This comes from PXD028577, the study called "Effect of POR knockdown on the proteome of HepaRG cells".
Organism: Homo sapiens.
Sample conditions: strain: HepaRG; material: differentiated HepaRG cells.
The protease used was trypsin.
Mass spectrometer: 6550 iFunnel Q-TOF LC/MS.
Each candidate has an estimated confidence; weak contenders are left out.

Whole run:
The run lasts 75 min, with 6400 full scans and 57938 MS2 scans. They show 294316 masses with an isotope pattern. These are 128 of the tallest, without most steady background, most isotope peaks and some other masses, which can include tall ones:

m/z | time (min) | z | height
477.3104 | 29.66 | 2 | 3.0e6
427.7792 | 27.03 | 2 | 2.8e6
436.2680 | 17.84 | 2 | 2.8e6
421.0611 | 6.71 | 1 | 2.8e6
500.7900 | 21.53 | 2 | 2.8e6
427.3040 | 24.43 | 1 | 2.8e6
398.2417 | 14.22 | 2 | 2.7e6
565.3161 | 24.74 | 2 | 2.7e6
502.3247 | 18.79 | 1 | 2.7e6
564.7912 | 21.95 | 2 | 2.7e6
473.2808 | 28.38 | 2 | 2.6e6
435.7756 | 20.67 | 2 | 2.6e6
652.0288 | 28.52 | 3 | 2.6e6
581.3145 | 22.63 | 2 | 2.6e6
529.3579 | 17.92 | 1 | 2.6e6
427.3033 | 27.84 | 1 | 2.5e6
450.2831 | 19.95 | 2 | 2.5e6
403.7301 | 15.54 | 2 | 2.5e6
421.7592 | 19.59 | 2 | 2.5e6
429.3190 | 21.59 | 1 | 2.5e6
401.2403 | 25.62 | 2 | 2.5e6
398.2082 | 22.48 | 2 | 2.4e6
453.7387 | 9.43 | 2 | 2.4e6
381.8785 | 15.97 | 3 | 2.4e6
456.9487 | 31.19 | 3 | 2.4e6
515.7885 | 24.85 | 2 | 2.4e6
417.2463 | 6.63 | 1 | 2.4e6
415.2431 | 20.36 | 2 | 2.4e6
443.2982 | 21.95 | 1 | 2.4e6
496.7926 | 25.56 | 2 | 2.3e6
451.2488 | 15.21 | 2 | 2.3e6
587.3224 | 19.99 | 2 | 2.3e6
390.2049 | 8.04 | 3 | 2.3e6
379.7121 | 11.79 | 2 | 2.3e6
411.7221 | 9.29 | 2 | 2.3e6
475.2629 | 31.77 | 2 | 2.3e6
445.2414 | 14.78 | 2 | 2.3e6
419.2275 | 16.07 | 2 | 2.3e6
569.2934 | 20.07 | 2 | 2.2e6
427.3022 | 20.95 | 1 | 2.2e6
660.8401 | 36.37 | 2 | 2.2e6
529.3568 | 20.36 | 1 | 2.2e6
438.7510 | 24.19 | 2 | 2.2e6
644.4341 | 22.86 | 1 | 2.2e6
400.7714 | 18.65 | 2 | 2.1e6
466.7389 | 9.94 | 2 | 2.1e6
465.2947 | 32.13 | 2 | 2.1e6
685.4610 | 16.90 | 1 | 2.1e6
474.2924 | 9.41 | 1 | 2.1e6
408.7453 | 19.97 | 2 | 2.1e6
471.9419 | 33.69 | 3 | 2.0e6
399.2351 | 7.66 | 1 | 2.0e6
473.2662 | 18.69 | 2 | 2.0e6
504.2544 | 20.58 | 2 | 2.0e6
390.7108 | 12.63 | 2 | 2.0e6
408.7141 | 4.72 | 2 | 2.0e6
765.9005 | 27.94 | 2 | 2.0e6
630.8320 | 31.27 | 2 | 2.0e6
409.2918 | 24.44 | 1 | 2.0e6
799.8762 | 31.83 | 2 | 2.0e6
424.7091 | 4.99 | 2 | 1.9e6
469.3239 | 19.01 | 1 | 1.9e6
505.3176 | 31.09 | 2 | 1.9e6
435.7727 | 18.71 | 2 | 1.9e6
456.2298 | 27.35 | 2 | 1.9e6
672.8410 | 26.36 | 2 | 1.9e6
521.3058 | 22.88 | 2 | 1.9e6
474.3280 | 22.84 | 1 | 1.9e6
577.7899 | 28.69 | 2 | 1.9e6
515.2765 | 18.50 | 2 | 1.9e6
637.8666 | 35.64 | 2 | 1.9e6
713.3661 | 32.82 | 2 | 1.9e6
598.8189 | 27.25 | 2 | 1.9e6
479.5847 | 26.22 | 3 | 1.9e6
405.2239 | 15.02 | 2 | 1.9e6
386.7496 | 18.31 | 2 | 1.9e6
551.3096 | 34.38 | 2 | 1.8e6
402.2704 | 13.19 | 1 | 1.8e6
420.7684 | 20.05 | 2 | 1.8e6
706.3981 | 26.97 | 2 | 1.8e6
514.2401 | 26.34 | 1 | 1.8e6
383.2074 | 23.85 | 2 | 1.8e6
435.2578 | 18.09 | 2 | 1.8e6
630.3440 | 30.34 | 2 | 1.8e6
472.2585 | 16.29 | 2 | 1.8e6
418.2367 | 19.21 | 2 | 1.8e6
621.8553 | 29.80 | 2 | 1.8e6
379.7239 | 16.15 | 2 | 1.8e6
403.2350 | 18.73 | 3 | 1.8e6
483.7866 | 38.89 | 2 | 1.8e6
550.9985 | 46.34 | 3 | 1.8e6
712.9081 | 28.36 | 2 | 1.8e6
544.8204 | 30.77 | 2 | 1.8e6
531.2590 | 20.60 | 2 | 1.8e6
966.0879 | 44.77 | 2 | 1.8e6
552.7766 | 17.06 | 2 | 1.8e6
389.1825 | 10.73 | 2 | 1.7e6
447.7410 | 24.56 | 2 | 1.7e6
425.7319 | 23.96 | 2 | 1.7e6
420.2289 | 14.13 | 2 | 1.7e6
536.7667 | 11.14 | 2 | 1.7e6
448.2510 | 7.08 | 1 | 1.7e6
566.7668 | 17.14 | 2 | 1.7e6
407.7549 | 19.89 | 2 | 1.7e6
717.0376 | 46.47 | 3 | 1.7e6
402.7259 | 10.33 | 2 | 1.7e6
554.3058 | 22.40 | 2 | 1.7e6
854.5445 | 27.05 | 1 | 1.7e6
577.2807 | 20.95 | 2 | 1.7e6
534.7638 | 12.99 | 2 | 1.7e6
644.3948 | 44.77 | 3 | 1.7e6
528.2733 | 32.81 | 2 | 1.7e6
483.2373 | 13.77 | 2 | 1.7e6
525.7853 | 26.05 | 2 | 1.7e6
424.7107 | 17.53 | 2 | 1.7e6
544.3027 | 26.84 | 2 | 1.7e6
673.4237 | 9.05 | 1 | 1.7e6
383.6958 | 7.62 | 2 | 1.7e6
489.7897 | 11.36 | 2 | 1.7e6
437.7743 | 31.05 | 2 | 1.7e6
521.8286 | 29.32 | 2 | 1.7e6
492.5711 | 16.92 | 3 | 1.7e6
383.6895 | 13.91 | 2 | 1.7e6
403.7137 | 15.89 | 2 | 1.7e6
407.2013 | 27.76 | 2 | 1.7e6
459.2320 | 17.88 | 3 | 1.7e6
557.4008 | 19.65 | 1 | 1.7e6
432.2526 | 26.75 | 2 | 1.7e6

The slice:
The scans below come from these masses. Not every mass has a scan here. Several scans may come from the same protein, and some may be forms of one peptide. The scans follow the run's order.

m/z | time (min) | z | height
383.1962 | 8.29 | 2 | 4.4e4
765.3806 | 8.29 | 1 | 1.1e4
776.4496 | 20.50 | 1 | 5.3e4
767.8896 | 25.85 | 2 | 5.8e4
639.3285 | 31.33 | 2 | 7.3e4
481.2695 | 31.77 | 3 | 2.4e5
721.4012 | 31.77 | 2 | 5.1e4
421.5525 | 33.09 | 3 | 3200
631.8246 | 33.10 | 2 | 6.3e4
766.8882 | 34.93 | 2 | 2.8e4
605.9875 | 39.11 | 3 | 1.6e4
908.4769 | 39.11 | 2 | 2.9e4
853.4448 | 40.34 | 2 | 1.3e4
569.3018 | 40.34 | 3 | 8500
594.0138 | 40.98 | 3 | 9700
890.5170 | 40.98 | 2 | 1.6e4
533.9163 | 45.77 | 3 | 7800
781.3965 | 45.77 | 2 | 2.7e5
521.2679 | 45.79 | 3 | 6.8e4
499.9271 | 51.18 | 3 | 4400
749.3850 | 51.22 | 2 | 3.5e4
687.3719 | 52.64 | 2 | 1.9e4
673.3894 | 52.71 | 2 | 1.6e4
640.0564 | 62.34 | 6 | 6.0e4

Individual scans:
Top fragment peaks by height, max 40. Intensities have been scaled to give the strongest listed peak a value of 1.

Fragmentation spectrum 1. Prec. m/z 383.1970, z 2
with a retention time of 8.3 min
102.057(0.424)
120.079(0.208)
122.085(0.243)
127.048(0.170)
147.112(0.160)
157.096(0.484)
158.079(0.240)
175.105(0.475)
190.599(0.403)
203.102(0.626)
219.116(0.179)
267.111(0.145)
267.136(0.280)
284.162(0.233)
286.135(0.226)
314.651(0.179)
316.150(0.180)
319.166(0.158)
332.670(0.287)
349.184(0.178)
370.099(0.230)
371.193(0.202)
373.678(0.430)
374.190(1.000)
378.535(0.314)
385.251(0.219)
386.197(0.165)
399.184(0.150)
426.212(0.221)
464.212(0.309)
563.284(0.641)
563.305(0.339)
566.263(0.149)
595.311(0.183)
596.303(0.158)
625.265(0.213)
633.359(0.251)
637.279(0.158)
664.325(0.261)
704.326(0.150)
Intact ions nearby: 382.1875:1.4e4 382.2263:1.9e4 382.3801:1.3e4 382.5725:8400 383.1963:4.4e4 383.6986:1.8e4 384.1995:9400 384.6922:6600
Assignments: y1 +K (147.112), y3 +AM (349.184), y4 +D (464.212), y5 +V (563.284), y6 +T (664.325), y6(2+) (332.670), b2 +TT (203.102), b3-H2O (284.162), b4-H2O (399.184), a2 (175.105), parent-H2O(2+) (374.190), internal-TVD (316.150)
Rank 1: TTVDAMK [fairly confident, 90%]
Source protein: Charged multivesicular body protein 5 (CHMP5, Q9NZZ3)

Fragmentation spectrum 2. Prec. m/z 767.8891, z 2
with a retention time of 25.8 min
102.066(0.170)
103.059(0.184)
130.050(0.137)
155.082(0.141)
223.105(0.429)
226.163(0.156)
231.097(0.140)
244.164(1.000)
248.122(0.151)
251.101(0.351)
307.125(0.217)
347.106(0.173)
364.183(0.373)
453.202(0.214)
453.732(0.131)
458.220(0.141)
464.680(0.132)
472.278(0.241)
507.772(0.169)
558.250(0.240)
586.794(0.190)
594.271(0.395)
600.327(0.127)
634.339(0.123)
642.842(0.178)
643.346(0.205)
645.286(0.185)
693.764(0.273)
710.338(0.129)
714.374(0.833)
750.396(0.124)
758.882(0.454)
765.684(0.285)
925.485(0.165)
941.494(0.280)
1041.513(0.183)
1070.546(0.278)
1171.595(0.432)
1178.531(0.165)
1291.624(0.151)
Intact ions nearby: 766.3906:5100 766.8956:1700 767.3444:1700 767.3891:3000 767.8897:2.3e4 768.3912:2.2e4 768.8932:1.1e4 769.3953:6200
Assignments: y2 +PK (244.164), y4 +DL (472.278), y5 +Q (600.327), y6 +N (714.374), y8 +QV (941.494), y9 +E (1070.546), y10 +T (1171.595), y11(2+) +L (642.842), b2 +SY (251.101), b3 +L (364.183), b5 +TE (594.271), b10 (1178.531), b11 +L (1291.624), y11-NH3(2+) (634.339), a2 (223.105), parent-H2O(2+) (758.882), internal-TE (231.097), internal-TEQV (458.220), y11(2+) M+1 (643.346)
Rank 1: SYLTEQVNQDLPK [confident, 99%]
Source protein: Phosphoenolpyruvate carboxykinase [GTP], mitochondrial (PCK2, Q16822)

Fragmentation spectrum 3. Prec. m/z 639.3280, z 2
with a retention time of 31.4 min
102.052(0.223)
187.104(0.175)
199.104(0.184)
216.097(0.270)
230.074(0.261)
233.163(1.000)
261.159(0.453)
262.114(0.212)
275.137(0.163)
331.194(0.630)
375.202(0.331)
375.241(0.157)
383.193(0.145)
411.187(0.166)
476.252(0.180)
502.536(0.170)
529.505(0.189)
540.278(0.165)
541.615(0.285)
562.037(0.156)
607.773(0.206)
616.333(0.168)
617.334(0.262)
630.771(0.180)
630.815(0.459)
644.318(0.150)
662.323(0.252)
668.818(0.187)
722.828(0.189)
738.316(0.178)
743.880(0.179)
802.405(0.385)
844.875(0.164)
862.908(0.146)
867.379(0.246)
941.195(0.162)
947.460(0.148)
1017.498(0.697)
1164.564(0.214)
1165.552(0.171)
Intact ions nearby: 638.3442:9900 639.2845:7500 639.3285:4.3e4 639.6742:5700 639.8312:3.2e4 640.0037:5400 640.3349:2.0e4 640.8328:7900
Assignments: y3 +PSK (331.194), y6 +LGD (616.333), y7 +W (802.405), y9 +NT (1017.498), y10 +F (1164.564), b2 +IF (261.159), b3 +N (375.202), b4 +T (476.252), b5 +W (662.323), b8 +LGD (947.460), b5-H2O (644.318), a2 (233.163), parent-NH3(2+) (630.815), internal-NT (216.097), internal-LGDP (383.193)
Rank 1: IFNTWLGDPSK [confident, 99%]
Source protein: 4-aminobutyrate aminotransferase, mitochondrial (ABAT, P80404)

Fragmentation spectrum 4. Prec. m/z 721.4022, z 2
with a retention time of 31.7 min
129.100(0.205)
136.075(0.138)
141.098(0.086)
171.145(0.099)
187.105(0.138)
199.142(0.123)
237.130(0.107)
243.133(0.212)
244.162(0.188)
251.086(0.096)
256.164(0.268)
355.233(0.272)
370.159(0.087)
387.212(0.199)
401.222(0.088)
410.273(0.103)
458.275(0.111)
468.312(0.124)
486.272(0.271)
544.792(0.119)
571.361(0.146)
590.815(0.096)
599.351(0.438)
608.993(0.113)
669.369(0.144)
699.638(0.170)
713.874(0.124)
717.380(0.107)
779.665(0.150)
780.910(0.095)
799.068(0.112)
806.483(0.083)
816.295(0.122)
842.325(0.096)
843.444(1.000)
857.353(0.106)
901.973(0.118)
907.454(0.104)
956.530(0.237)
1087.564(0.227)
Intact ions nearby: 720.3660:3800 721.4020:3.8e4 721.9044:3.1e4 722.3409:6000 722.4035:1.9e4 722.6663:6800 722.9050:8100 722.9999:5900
Assignments: y7 (843.444), y8 +I (956.530), y9 +M (1087.564), b3 +GVV (256.164), b4 +V (355.233), b5 +M (486.272), b6 +I (599.351), a2 (129.100), a5 (458.275), a6 (571.361), internal-VV (199.142), imm. Y (136.075)
Rank 1: GVVVMIPSYALHR [fairly confident, 90%]
Source protein: Cytochrome P450 3A4 (CYP3A4, P08684)

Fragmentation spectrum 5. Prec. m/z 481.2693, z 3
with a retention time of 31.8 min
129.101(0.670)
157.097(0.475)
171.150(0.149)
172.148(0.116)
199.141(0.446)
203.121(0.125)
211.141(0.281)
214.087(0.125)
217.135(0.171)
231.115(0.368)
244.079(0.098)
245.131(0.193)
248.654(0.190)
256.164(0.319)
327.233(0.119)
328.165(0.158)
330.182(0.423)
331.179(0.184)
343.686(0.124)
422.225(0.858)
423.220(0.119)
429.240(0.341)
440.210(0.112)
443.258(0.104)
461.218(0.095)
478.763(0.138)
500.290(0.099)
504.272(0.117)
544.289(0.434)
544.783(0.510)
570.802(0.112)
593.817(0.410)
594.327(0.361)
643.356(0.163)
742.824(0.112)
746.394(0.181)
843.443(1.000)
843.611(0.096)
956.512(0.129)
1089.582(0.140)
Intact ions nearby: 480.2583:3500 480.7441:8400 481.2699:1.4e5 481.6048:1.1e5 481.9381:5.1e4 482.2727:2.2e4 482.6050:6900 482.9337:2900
Same neutral mass as scan 4, in a different charge state and at about the same time. The peaks in common include scan 4's b3, y7 and y8.
Assignments: y4(2+) (248.654), y5(2+) +Y (330.182), y6 +S (746.394), y7 +P (843.443), y7(2+) (422.225), y8 +I (956.512), y8(2+) (478.763), y9(2+) +M (544.289), y10(2+) +V (593.817), y11(2+) +V (643.356), y11(3+) (429.240), b2 +GV (157.097), b3 +V (256.164), a2 (129.101), internal-VV-CO (171.150), internal-VV (199.141), internal-VM-CO (203.121), internal-IP (211.141), internal-MI-CO (217.135), internal-VM (231.115), internal-MI (245.131)
Rank 1: GVVVMIPSYALHR [confident, 99%]
Source protein: Cytochrome P450 3A4 (CYP3A4, P08684)

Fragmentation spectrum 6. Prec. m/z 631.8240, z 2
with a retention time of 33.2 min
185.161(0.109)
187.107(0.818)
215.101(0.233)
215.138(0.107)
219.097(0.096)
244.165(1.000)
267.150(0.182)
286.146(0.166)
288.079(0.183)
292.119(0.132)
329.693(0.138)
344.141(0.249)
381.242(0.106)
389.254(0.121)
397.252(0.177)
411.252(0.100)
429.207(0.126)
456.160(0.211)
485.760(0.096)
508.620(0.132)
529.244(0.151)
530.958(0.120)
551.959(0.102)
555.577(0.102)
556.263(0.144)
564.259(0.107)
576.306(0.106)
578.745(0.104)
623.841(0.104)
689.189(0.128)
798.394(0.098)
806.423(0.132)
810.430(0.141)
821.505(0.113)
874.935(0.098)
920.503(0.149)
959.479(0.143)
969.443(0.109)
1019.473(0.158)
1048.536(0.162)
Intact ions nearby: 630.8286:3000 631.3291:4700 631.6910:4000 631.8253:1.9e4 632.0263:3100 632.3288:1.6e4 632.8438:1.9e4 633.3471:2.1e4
Assignments: y2 +PK (244.165), y7 (806.423), y9 +EI (1048.536), b2 +DV (215.101), b3 +E (344.141), b9 (1019.473), a2 (187.107)
Rank 1: DVEINGMFIPK [fairly confident, 90%]
Source protein: Cytochrome P450 3A4 (CYP3A4, P08684) (or a close relative)

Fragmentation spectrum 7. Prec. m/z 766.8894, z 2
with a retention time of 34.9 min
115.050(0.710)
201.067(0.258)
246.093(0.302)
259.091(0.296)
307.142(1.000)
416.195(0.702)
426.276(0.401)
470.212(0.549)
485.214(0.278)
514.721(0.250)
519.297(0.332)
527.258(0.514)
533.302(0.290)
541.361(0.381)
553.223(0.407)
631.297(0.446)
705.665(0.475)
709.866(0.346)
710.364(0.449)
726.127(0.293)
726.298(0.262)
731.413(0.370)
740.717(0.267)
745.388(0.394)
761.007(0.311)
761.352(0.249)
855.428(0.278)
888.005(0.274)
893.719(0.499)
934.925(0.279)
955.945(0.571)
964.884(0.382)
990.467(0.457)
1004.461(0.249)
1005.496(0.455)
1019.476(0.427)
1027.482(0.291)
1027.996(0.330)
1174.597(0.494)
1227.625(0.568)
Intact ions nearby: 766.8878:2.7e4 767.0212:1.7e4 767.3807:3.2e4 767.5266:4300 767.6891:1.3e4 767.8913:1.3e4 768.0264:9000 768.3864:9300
Assignments: y2 +C(+57.02)K (307.142), y4 +VL (519.297), y10 (1174.597), y12(2+) +LM (709.866), b1 +(+43.01)-A (115.050), b4 +LMG (416.195), y12(2+) M+1 (710.364)
Rank 1: (+43.01)-ALMGLYHGQVLC(+57.02)K [doubtful, 30%]; or something else [leaning, 70%]
Source protein: Trifunctional enzyme subunit alpha, mitochondrial (HADHA, P40939), if the peptide is right

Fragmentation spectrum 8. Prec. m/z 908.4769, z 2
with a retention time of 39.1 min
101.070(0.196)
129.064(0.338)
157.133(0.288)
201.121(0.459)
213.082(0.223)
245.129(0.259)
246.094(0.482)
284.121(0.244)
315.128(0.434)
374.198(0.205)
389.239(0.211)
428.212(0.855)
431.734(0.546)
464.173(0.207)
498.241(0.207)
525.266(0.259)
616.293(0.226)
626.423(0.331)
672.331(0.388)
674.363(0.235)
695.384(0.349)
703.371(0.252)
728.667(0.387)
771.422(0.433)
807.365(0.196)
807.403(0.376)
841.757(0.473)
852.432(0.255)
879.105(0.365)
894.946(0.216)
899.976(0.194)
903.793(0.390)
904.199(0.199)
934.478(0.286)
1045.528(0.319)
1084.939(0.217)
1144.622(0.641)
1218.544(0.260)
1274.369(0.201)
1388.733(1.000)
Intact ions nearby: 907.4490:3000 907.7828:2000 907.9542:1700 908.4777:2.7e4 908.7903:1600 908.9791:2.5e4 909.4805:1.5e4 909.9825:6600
Assignments: y3 +LEK (389.239), y6 +GEV (674.363), y7 +P (771.422), y8 +Y (934.478), y10 +PL (1144.622), y12 +PF (1388.733), b4 (428.212), b5 +P (525.266), b6 +F (672.331), b9 +PLY (1045.528), y14-H2O(2+) (807.403), a2 (157.133), parent-NH3(2+) (899.976), internal-PF (245.129), internal-PGE (284.121), internal-AQD (315.128), imm. Q (101.070)
Rank 1: LAQDPFPLYPGEVLEK [fairly confident, 90%]
Source protein: Major vault protein (MVP, Q14764)

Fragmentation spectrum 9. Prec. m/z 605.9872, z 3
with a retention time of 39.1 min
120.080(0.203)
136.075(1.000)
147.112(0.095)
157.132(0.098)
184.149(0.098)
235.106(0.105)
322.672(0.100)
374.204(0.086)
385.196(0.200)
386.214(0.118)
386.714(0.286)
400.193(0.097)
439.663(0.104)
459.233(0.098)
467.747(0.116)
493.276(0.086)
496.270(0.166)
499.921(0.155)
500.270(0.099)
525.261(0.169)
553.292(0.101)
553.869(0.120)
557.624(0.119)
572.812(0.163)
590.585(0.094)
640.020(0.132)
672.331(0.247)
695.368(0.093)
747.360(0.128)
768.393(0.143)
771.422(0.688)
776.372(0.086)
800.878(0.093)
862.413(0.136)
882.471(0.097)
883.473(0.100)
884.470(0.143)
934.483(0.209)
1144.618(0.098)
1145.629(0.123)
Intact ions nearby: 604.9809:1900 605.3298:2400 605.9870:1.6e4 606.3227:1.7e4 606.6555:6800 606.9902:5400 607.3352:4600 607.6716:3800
The same neutral mass as scan 8, in a different charge state and at about the same time. Shared peaks include that scan's b5, b6, y7, y8 and y10.
Assignments: y1 +K (147.112), y7 (771.422), y7(2+) (386.214), y8 +Y (934.483), y8(2+) (467.747), y10 +PL (1144.618), y10(2+) (572.812), b5 (525.261), b6 +F (672.331), b8 +PL (882.471), y8-NH3(2+) (459.233), a2 (157.132), internal-PLY (374.204), imm. F (120.080), imm. Y (136.075), b8 M+1 (883.473), y10 M+1 (1145.629)
Rank 1: LAQDPFPLYPGEVLEK [fairly confident, 90%]
Source protein: Major vault protein (MVP, Q14764)

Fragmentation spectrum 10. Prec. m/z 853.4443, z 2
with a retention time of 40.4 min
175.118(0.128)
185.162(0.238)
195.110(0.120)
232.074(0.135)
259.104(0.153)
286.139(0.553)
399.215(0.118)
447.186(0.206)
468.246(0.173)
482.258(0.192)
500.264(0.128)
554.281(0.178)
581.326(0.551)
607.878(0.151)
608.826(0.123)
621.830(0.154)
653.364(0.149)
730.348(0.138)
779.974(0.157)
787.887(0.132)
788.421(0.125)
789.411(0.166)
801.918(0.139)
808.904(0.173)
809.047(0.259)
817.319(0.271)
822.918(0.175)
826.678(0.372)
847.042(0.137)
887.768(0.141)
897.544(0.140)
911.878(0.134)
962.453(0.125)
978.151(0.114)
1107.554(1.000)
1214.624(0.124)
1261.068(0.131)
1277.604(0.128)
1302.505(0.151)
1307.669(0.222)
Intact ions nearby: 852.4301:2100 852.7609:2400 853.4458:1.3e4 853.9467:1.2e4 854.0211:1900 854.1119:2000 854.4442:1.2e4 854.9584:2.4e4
Assignments: y1 +R (175.118), y9 (1107.554), y9(2+) (554.281), y11 +TV (1307.669), b3 +DAV (286.139), b5-H2O (482.258), b6-H2O (581.326)
Rank 1: DAVITVPVFFNQAER [fairly confident, 90%]
Source protein: Hypoxia up-regulated protein 1 (HYOU1, Q9Y4L1)

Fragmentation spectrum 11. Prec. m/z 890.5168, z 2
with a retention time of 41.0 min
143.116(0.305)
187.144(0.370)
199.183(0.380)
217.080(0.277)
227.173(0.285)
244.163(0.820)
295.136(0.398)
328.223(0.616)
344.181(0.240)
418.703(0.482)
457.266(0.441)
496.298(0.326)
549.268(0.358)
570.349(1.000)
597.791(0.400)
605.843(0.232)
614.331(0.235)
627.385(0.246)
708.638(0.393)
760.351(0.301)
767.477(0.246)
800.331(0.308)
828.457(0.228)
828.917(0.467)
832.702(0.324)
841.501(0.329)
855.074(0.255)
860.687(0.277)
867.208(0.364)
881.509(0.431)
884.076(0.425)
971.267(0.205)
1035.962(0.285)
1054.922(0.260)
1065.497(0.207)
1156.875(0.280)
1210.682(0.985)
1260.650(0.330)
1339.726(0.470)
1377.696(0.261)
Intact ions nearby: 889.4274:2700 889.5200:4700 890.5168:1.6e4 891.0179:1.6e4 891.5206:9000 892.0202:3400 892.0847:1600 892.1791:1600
Assignments: y2 +PK (244.163), y5 +C(+57.02)PI (614.331), y7 +TI (828.457), y11 (1210.682), y11(2+) (605.843), y12 +E (1339.726), b2 +IL (227.173), b3 +T (328.223), b5 +LE (570.349), a2 (199.183), parent-H2O(2+) (881.509), internal-TLE (344.181), internal-LTLE (457.266)
Rank 1: ILTLEPTALTIC(+57.02)PIPK [fairly confident, 90%]
Source protein: Butyrophilin subfamily 3 member A3 (BTN3A3, O00478)

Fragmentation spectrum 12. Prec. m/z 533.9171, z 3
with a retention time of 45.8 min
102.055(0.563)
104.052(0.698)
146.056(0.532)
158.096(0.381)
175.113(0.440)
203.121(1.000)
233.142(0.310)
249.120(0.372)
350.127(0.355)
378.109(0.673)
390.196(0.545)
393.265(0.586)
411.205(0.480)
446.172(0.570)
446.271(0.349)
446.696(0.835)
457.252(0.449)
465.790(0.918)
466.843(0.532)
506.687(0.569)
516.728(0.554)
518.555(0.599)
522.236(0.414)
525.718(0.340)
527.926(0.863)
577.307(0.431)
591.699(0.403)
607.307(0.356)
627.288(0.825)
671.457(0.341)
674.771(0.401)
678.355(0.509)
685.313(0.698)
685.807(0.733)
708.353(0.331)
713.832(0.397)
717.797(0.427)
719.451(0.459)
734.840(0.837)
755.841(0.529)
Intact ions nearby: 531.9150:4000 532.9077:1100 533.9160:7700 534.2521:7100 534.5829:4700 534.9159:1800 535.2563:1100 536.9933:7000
Assignments: y4 (446.271), y5 +M (577.307), y6 +M (708.353), y13(2+) (685.313), y14(2+) +V (734.840), a2 (203.121), imm. M (104.052)
Rank 1: MVGVPAALDMMLTGR + a calcium ion in place of two protons (+37.947 Da) (site open) [tentative, 40%]; or something else [tentative, 60%]
Source protein: Trifunctional enzyme subunit alpha, mitochondrial (HADHA, P40939), if the peptide is right

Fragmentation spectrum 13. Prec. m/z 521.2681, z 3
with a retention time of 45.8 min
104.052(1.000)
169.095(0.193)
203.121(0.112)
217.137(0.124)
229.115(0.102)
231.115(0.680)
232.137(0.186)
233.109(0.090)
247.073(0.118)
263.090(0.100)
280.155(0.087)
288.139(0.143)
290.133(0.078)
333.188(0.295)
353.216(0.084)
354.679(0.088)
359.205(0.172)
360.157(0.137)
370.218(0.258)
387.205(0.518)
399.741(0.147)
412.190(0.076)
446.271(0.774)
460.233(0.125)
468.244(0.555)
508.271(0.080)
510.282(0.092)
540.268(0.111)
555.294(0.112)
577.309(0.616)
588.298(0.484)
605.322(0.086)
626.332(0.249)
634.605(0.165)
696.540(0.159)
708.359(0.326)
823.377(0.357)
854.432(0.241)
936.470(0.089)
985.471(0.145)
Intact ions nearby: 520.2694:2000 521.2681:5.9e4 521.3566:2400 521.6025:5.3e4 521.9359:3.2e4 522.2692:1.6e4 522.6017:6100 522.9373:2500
Assignments: y2 +GR (232.137), y3 +T (333.188), y4 +L (446.271), y5 +M (577.309), y6 +M (708.359), y6(2+) (354.679), y7 +D (823.377), y7(2+) (412.190), y8 +L (936.470), y11(2+) +PAA (588.298), b2 +MV (231.115), b3 +G (288.139), b4 +V (387.205), b6 +PA (555.294), b7 +A (626.332), b9 +LD (854.432), b10 +M (985.471), y5-H2O(2+) (280.155), a2 (203.121), internal-PA (169.095), internal-LD (229.115), internal-DM (247.073), internal-MM (263.090), internal-VGVP (353.216), internal-LDM (360.157), internal-PAALD (468.244), imm. M (104.052)
Rank 1: MVGVPAALDMMLTGR [confident, 99%]
Source protein: Trifunctional enzyme subunit alpha, mitochondrial (HADHA, P40939)

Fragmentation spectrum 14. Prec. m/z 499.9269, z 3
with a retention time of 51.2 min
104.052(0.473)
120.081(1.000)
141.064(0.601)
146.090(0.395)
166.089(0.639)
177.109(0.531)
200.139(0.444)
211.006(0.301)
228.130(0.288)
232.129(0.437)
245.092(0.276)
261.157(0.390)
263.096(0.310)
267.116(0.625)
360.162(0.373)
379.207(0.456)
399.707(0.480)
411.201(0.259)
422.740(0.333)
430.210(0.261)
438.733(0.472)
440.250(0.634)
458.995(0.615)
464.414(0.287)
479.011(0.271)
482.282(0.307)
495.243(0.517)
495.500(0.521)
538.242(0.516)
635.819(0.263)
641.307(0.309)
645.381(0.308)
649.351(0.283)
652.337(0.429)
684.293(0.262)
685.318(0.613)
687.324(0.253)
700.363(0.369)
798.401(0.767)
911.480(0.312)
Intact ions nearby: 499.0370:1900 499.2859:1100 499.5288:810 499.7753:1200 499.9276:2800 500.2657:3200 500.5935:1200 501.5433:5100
Assignments: y4 (538.242), y5 +F (685.318), y6 +L (798.401), y6(2+) (399.707), y7 +L (911.480), y10(2+) +DPF (635.819), b2 +NL (228.130), b6 (700.363), a2 (200.139), imm. F (120.081)
Rank 1: NLDPFLLFDEFK [fairly confident, 90%]
Source protein: Pirin (PIR, O00625)

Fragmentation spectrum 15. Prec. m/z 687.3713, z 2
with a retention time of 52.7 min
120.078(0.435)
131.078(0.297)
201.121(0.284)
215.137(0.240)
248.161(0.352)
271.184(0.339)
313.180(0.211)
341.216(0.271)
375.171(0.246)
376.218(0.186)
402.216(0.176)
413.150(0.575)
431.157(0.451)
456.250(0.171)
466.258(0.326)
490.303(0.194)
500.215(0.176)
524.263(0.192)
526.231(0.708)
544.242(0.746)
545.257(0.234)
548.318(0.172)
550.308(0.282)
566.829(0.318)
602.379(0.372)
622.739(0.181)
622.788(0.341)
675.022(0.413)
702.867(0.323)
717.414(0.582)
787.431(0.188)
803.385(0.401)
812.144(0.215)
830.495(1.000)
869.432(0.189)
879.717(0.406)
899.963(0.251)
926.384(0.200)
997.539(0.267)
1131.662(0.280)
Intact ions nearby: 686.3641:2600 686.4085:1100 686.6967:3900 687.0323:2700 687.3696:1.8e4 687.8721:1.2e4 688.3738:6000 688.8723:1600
Assignments: y2 +TK (248.161), y3 +Q (376.218), y5 +LI (602.379), y6 +D (717.414), y7 +L (830.495), y10 +STL (1131.662), b4 (431.157), b5 +L (544.242), b4-H2O (413.150), b5-H2O (526.231)
Rank 1: C(+39.99)VSTLLDLIQTK [leaning, 75%]; or something else [doubtful, 25%]
Source protein: AP-2 complex subunit beta (AP2B1, P63010) (or a close relative), if the peptide is right

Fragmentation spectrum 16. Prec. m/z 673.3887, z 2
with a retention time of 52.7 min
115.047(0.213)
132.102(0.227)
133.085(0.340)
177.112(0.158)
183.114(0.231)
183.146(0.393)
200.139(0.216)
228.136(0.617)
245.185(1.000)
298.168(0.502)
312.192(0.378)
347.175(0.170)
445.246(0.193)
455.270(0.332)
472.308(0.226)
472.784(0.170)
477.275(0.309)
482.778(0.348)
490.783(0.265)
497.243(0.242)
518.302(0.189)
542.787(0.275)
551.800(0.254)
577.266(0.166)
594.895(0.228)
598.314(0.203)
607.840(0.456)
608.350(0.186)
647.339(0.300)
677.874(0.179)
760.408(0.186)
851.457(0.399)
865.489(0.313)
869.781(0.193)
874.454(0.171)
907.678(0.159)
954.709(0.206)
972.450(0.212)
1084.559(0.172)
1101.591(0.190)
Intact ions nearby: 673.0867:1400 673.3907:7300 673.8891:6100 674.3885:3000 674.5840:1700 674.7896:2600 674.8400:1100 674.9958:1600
Assignments: y1 +L (132.102), y2 +L (245.185), y4 +IN (472.308), b4 (445.246), b6 +TT (647.339), b8 +NL (874.454), b10 +IN (1101.591), b10-NH3 (1084.559), internal-PLT (312.192)
Rank 1: FSPLTTNLINLL [fairly confident, 85%]; or something else [doubtful, 15%]
Source protein: ATP synthase peripheral stalk subunit OSCP, mitochondrial (ATP5PO, P48047)

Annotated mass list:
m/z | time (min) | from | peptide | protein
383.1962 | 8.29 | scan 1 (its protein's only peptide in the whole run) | TTVDAMK | CHMP5 (rests on one peptide)
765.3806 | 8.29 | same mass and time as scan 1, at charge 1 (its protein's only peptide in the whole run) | TTVDAMK | CHMP5 (rests on one peptide)
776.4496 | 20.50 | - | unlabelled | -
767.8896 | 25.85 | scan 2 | SYLTEQVNQDLPK | PCK2
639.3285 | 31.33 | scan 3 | IFNTWLGDPSK | ABAT
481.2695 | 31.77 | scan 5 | GVVVMIPSYALHR | CYP3A4
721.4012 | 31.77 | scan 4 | GVVVMIPSYALHR | CYP3A4
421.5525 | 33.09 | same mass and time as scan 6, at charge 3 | DVEINGMFIPK | CYP3A4 (or a close relative)
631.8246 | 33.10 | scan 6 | DVEINGMFIPK | CYP3A4 (or a close relative)
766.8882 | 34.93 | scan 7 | (+43.01)-ALMGLYHGQVLC(+57.02)K (only a guess) | HADHA, if the peptide is right
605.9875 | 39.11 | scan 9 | LAQDPFPLYPGEVLEK | MVP
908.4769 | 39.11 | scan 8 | LAQDPFPLYPGEVLEK | MVP
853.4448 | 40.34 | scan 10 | DAVITVPVFFNQAER | HYOU1
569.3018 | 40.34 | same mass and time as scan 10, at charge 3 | DAVITVPVFFNQAER | HYOU1
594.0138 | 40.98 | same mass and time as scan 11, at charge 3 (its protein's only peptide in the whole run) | ILTLEPTALTIC(+57.02)PIPK | BTN3A3 (rests on one peptide)
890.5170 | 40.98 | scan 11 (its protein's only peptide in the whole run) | ILTLEPTALTIC(+57.02)PIPK | BTN3A3 (rests on one peptide)
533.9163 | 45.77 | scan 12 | MVGVPAALDMMLTGR + a calcium ion in place of two protons (+37.947 Da) (site open) (only a guess) | HADHA, if the peptide is right
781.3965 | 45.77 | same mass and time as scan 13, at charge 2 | MVGVPAALDMMLTGR | HADHA
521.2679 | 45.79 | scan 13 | MVGVPAALDMMLTGR | HADHA
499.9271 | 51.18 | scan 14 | NLDPFLLFDEFK | PIR
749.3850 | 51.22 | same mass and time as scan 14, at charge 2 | NLDPFLLFDEFK | PIR
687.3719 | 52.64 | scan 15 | C(+39.99)VSTLLDLIQTK (uncertain) | AP2B1 (or a close relative), if the peptide is right
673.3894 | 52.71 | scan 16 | FSPLTTNLINLL | ATP5PO
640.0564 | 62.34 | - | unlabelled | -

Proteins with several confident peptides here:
- Scans 4, 5 and 6: 2 peptides of Cytochrome P450 3A4 (CYP3A4, P08684). These scans cover residues 380-403 of its 503 residues. 1 of the peptides could also come from a close relative.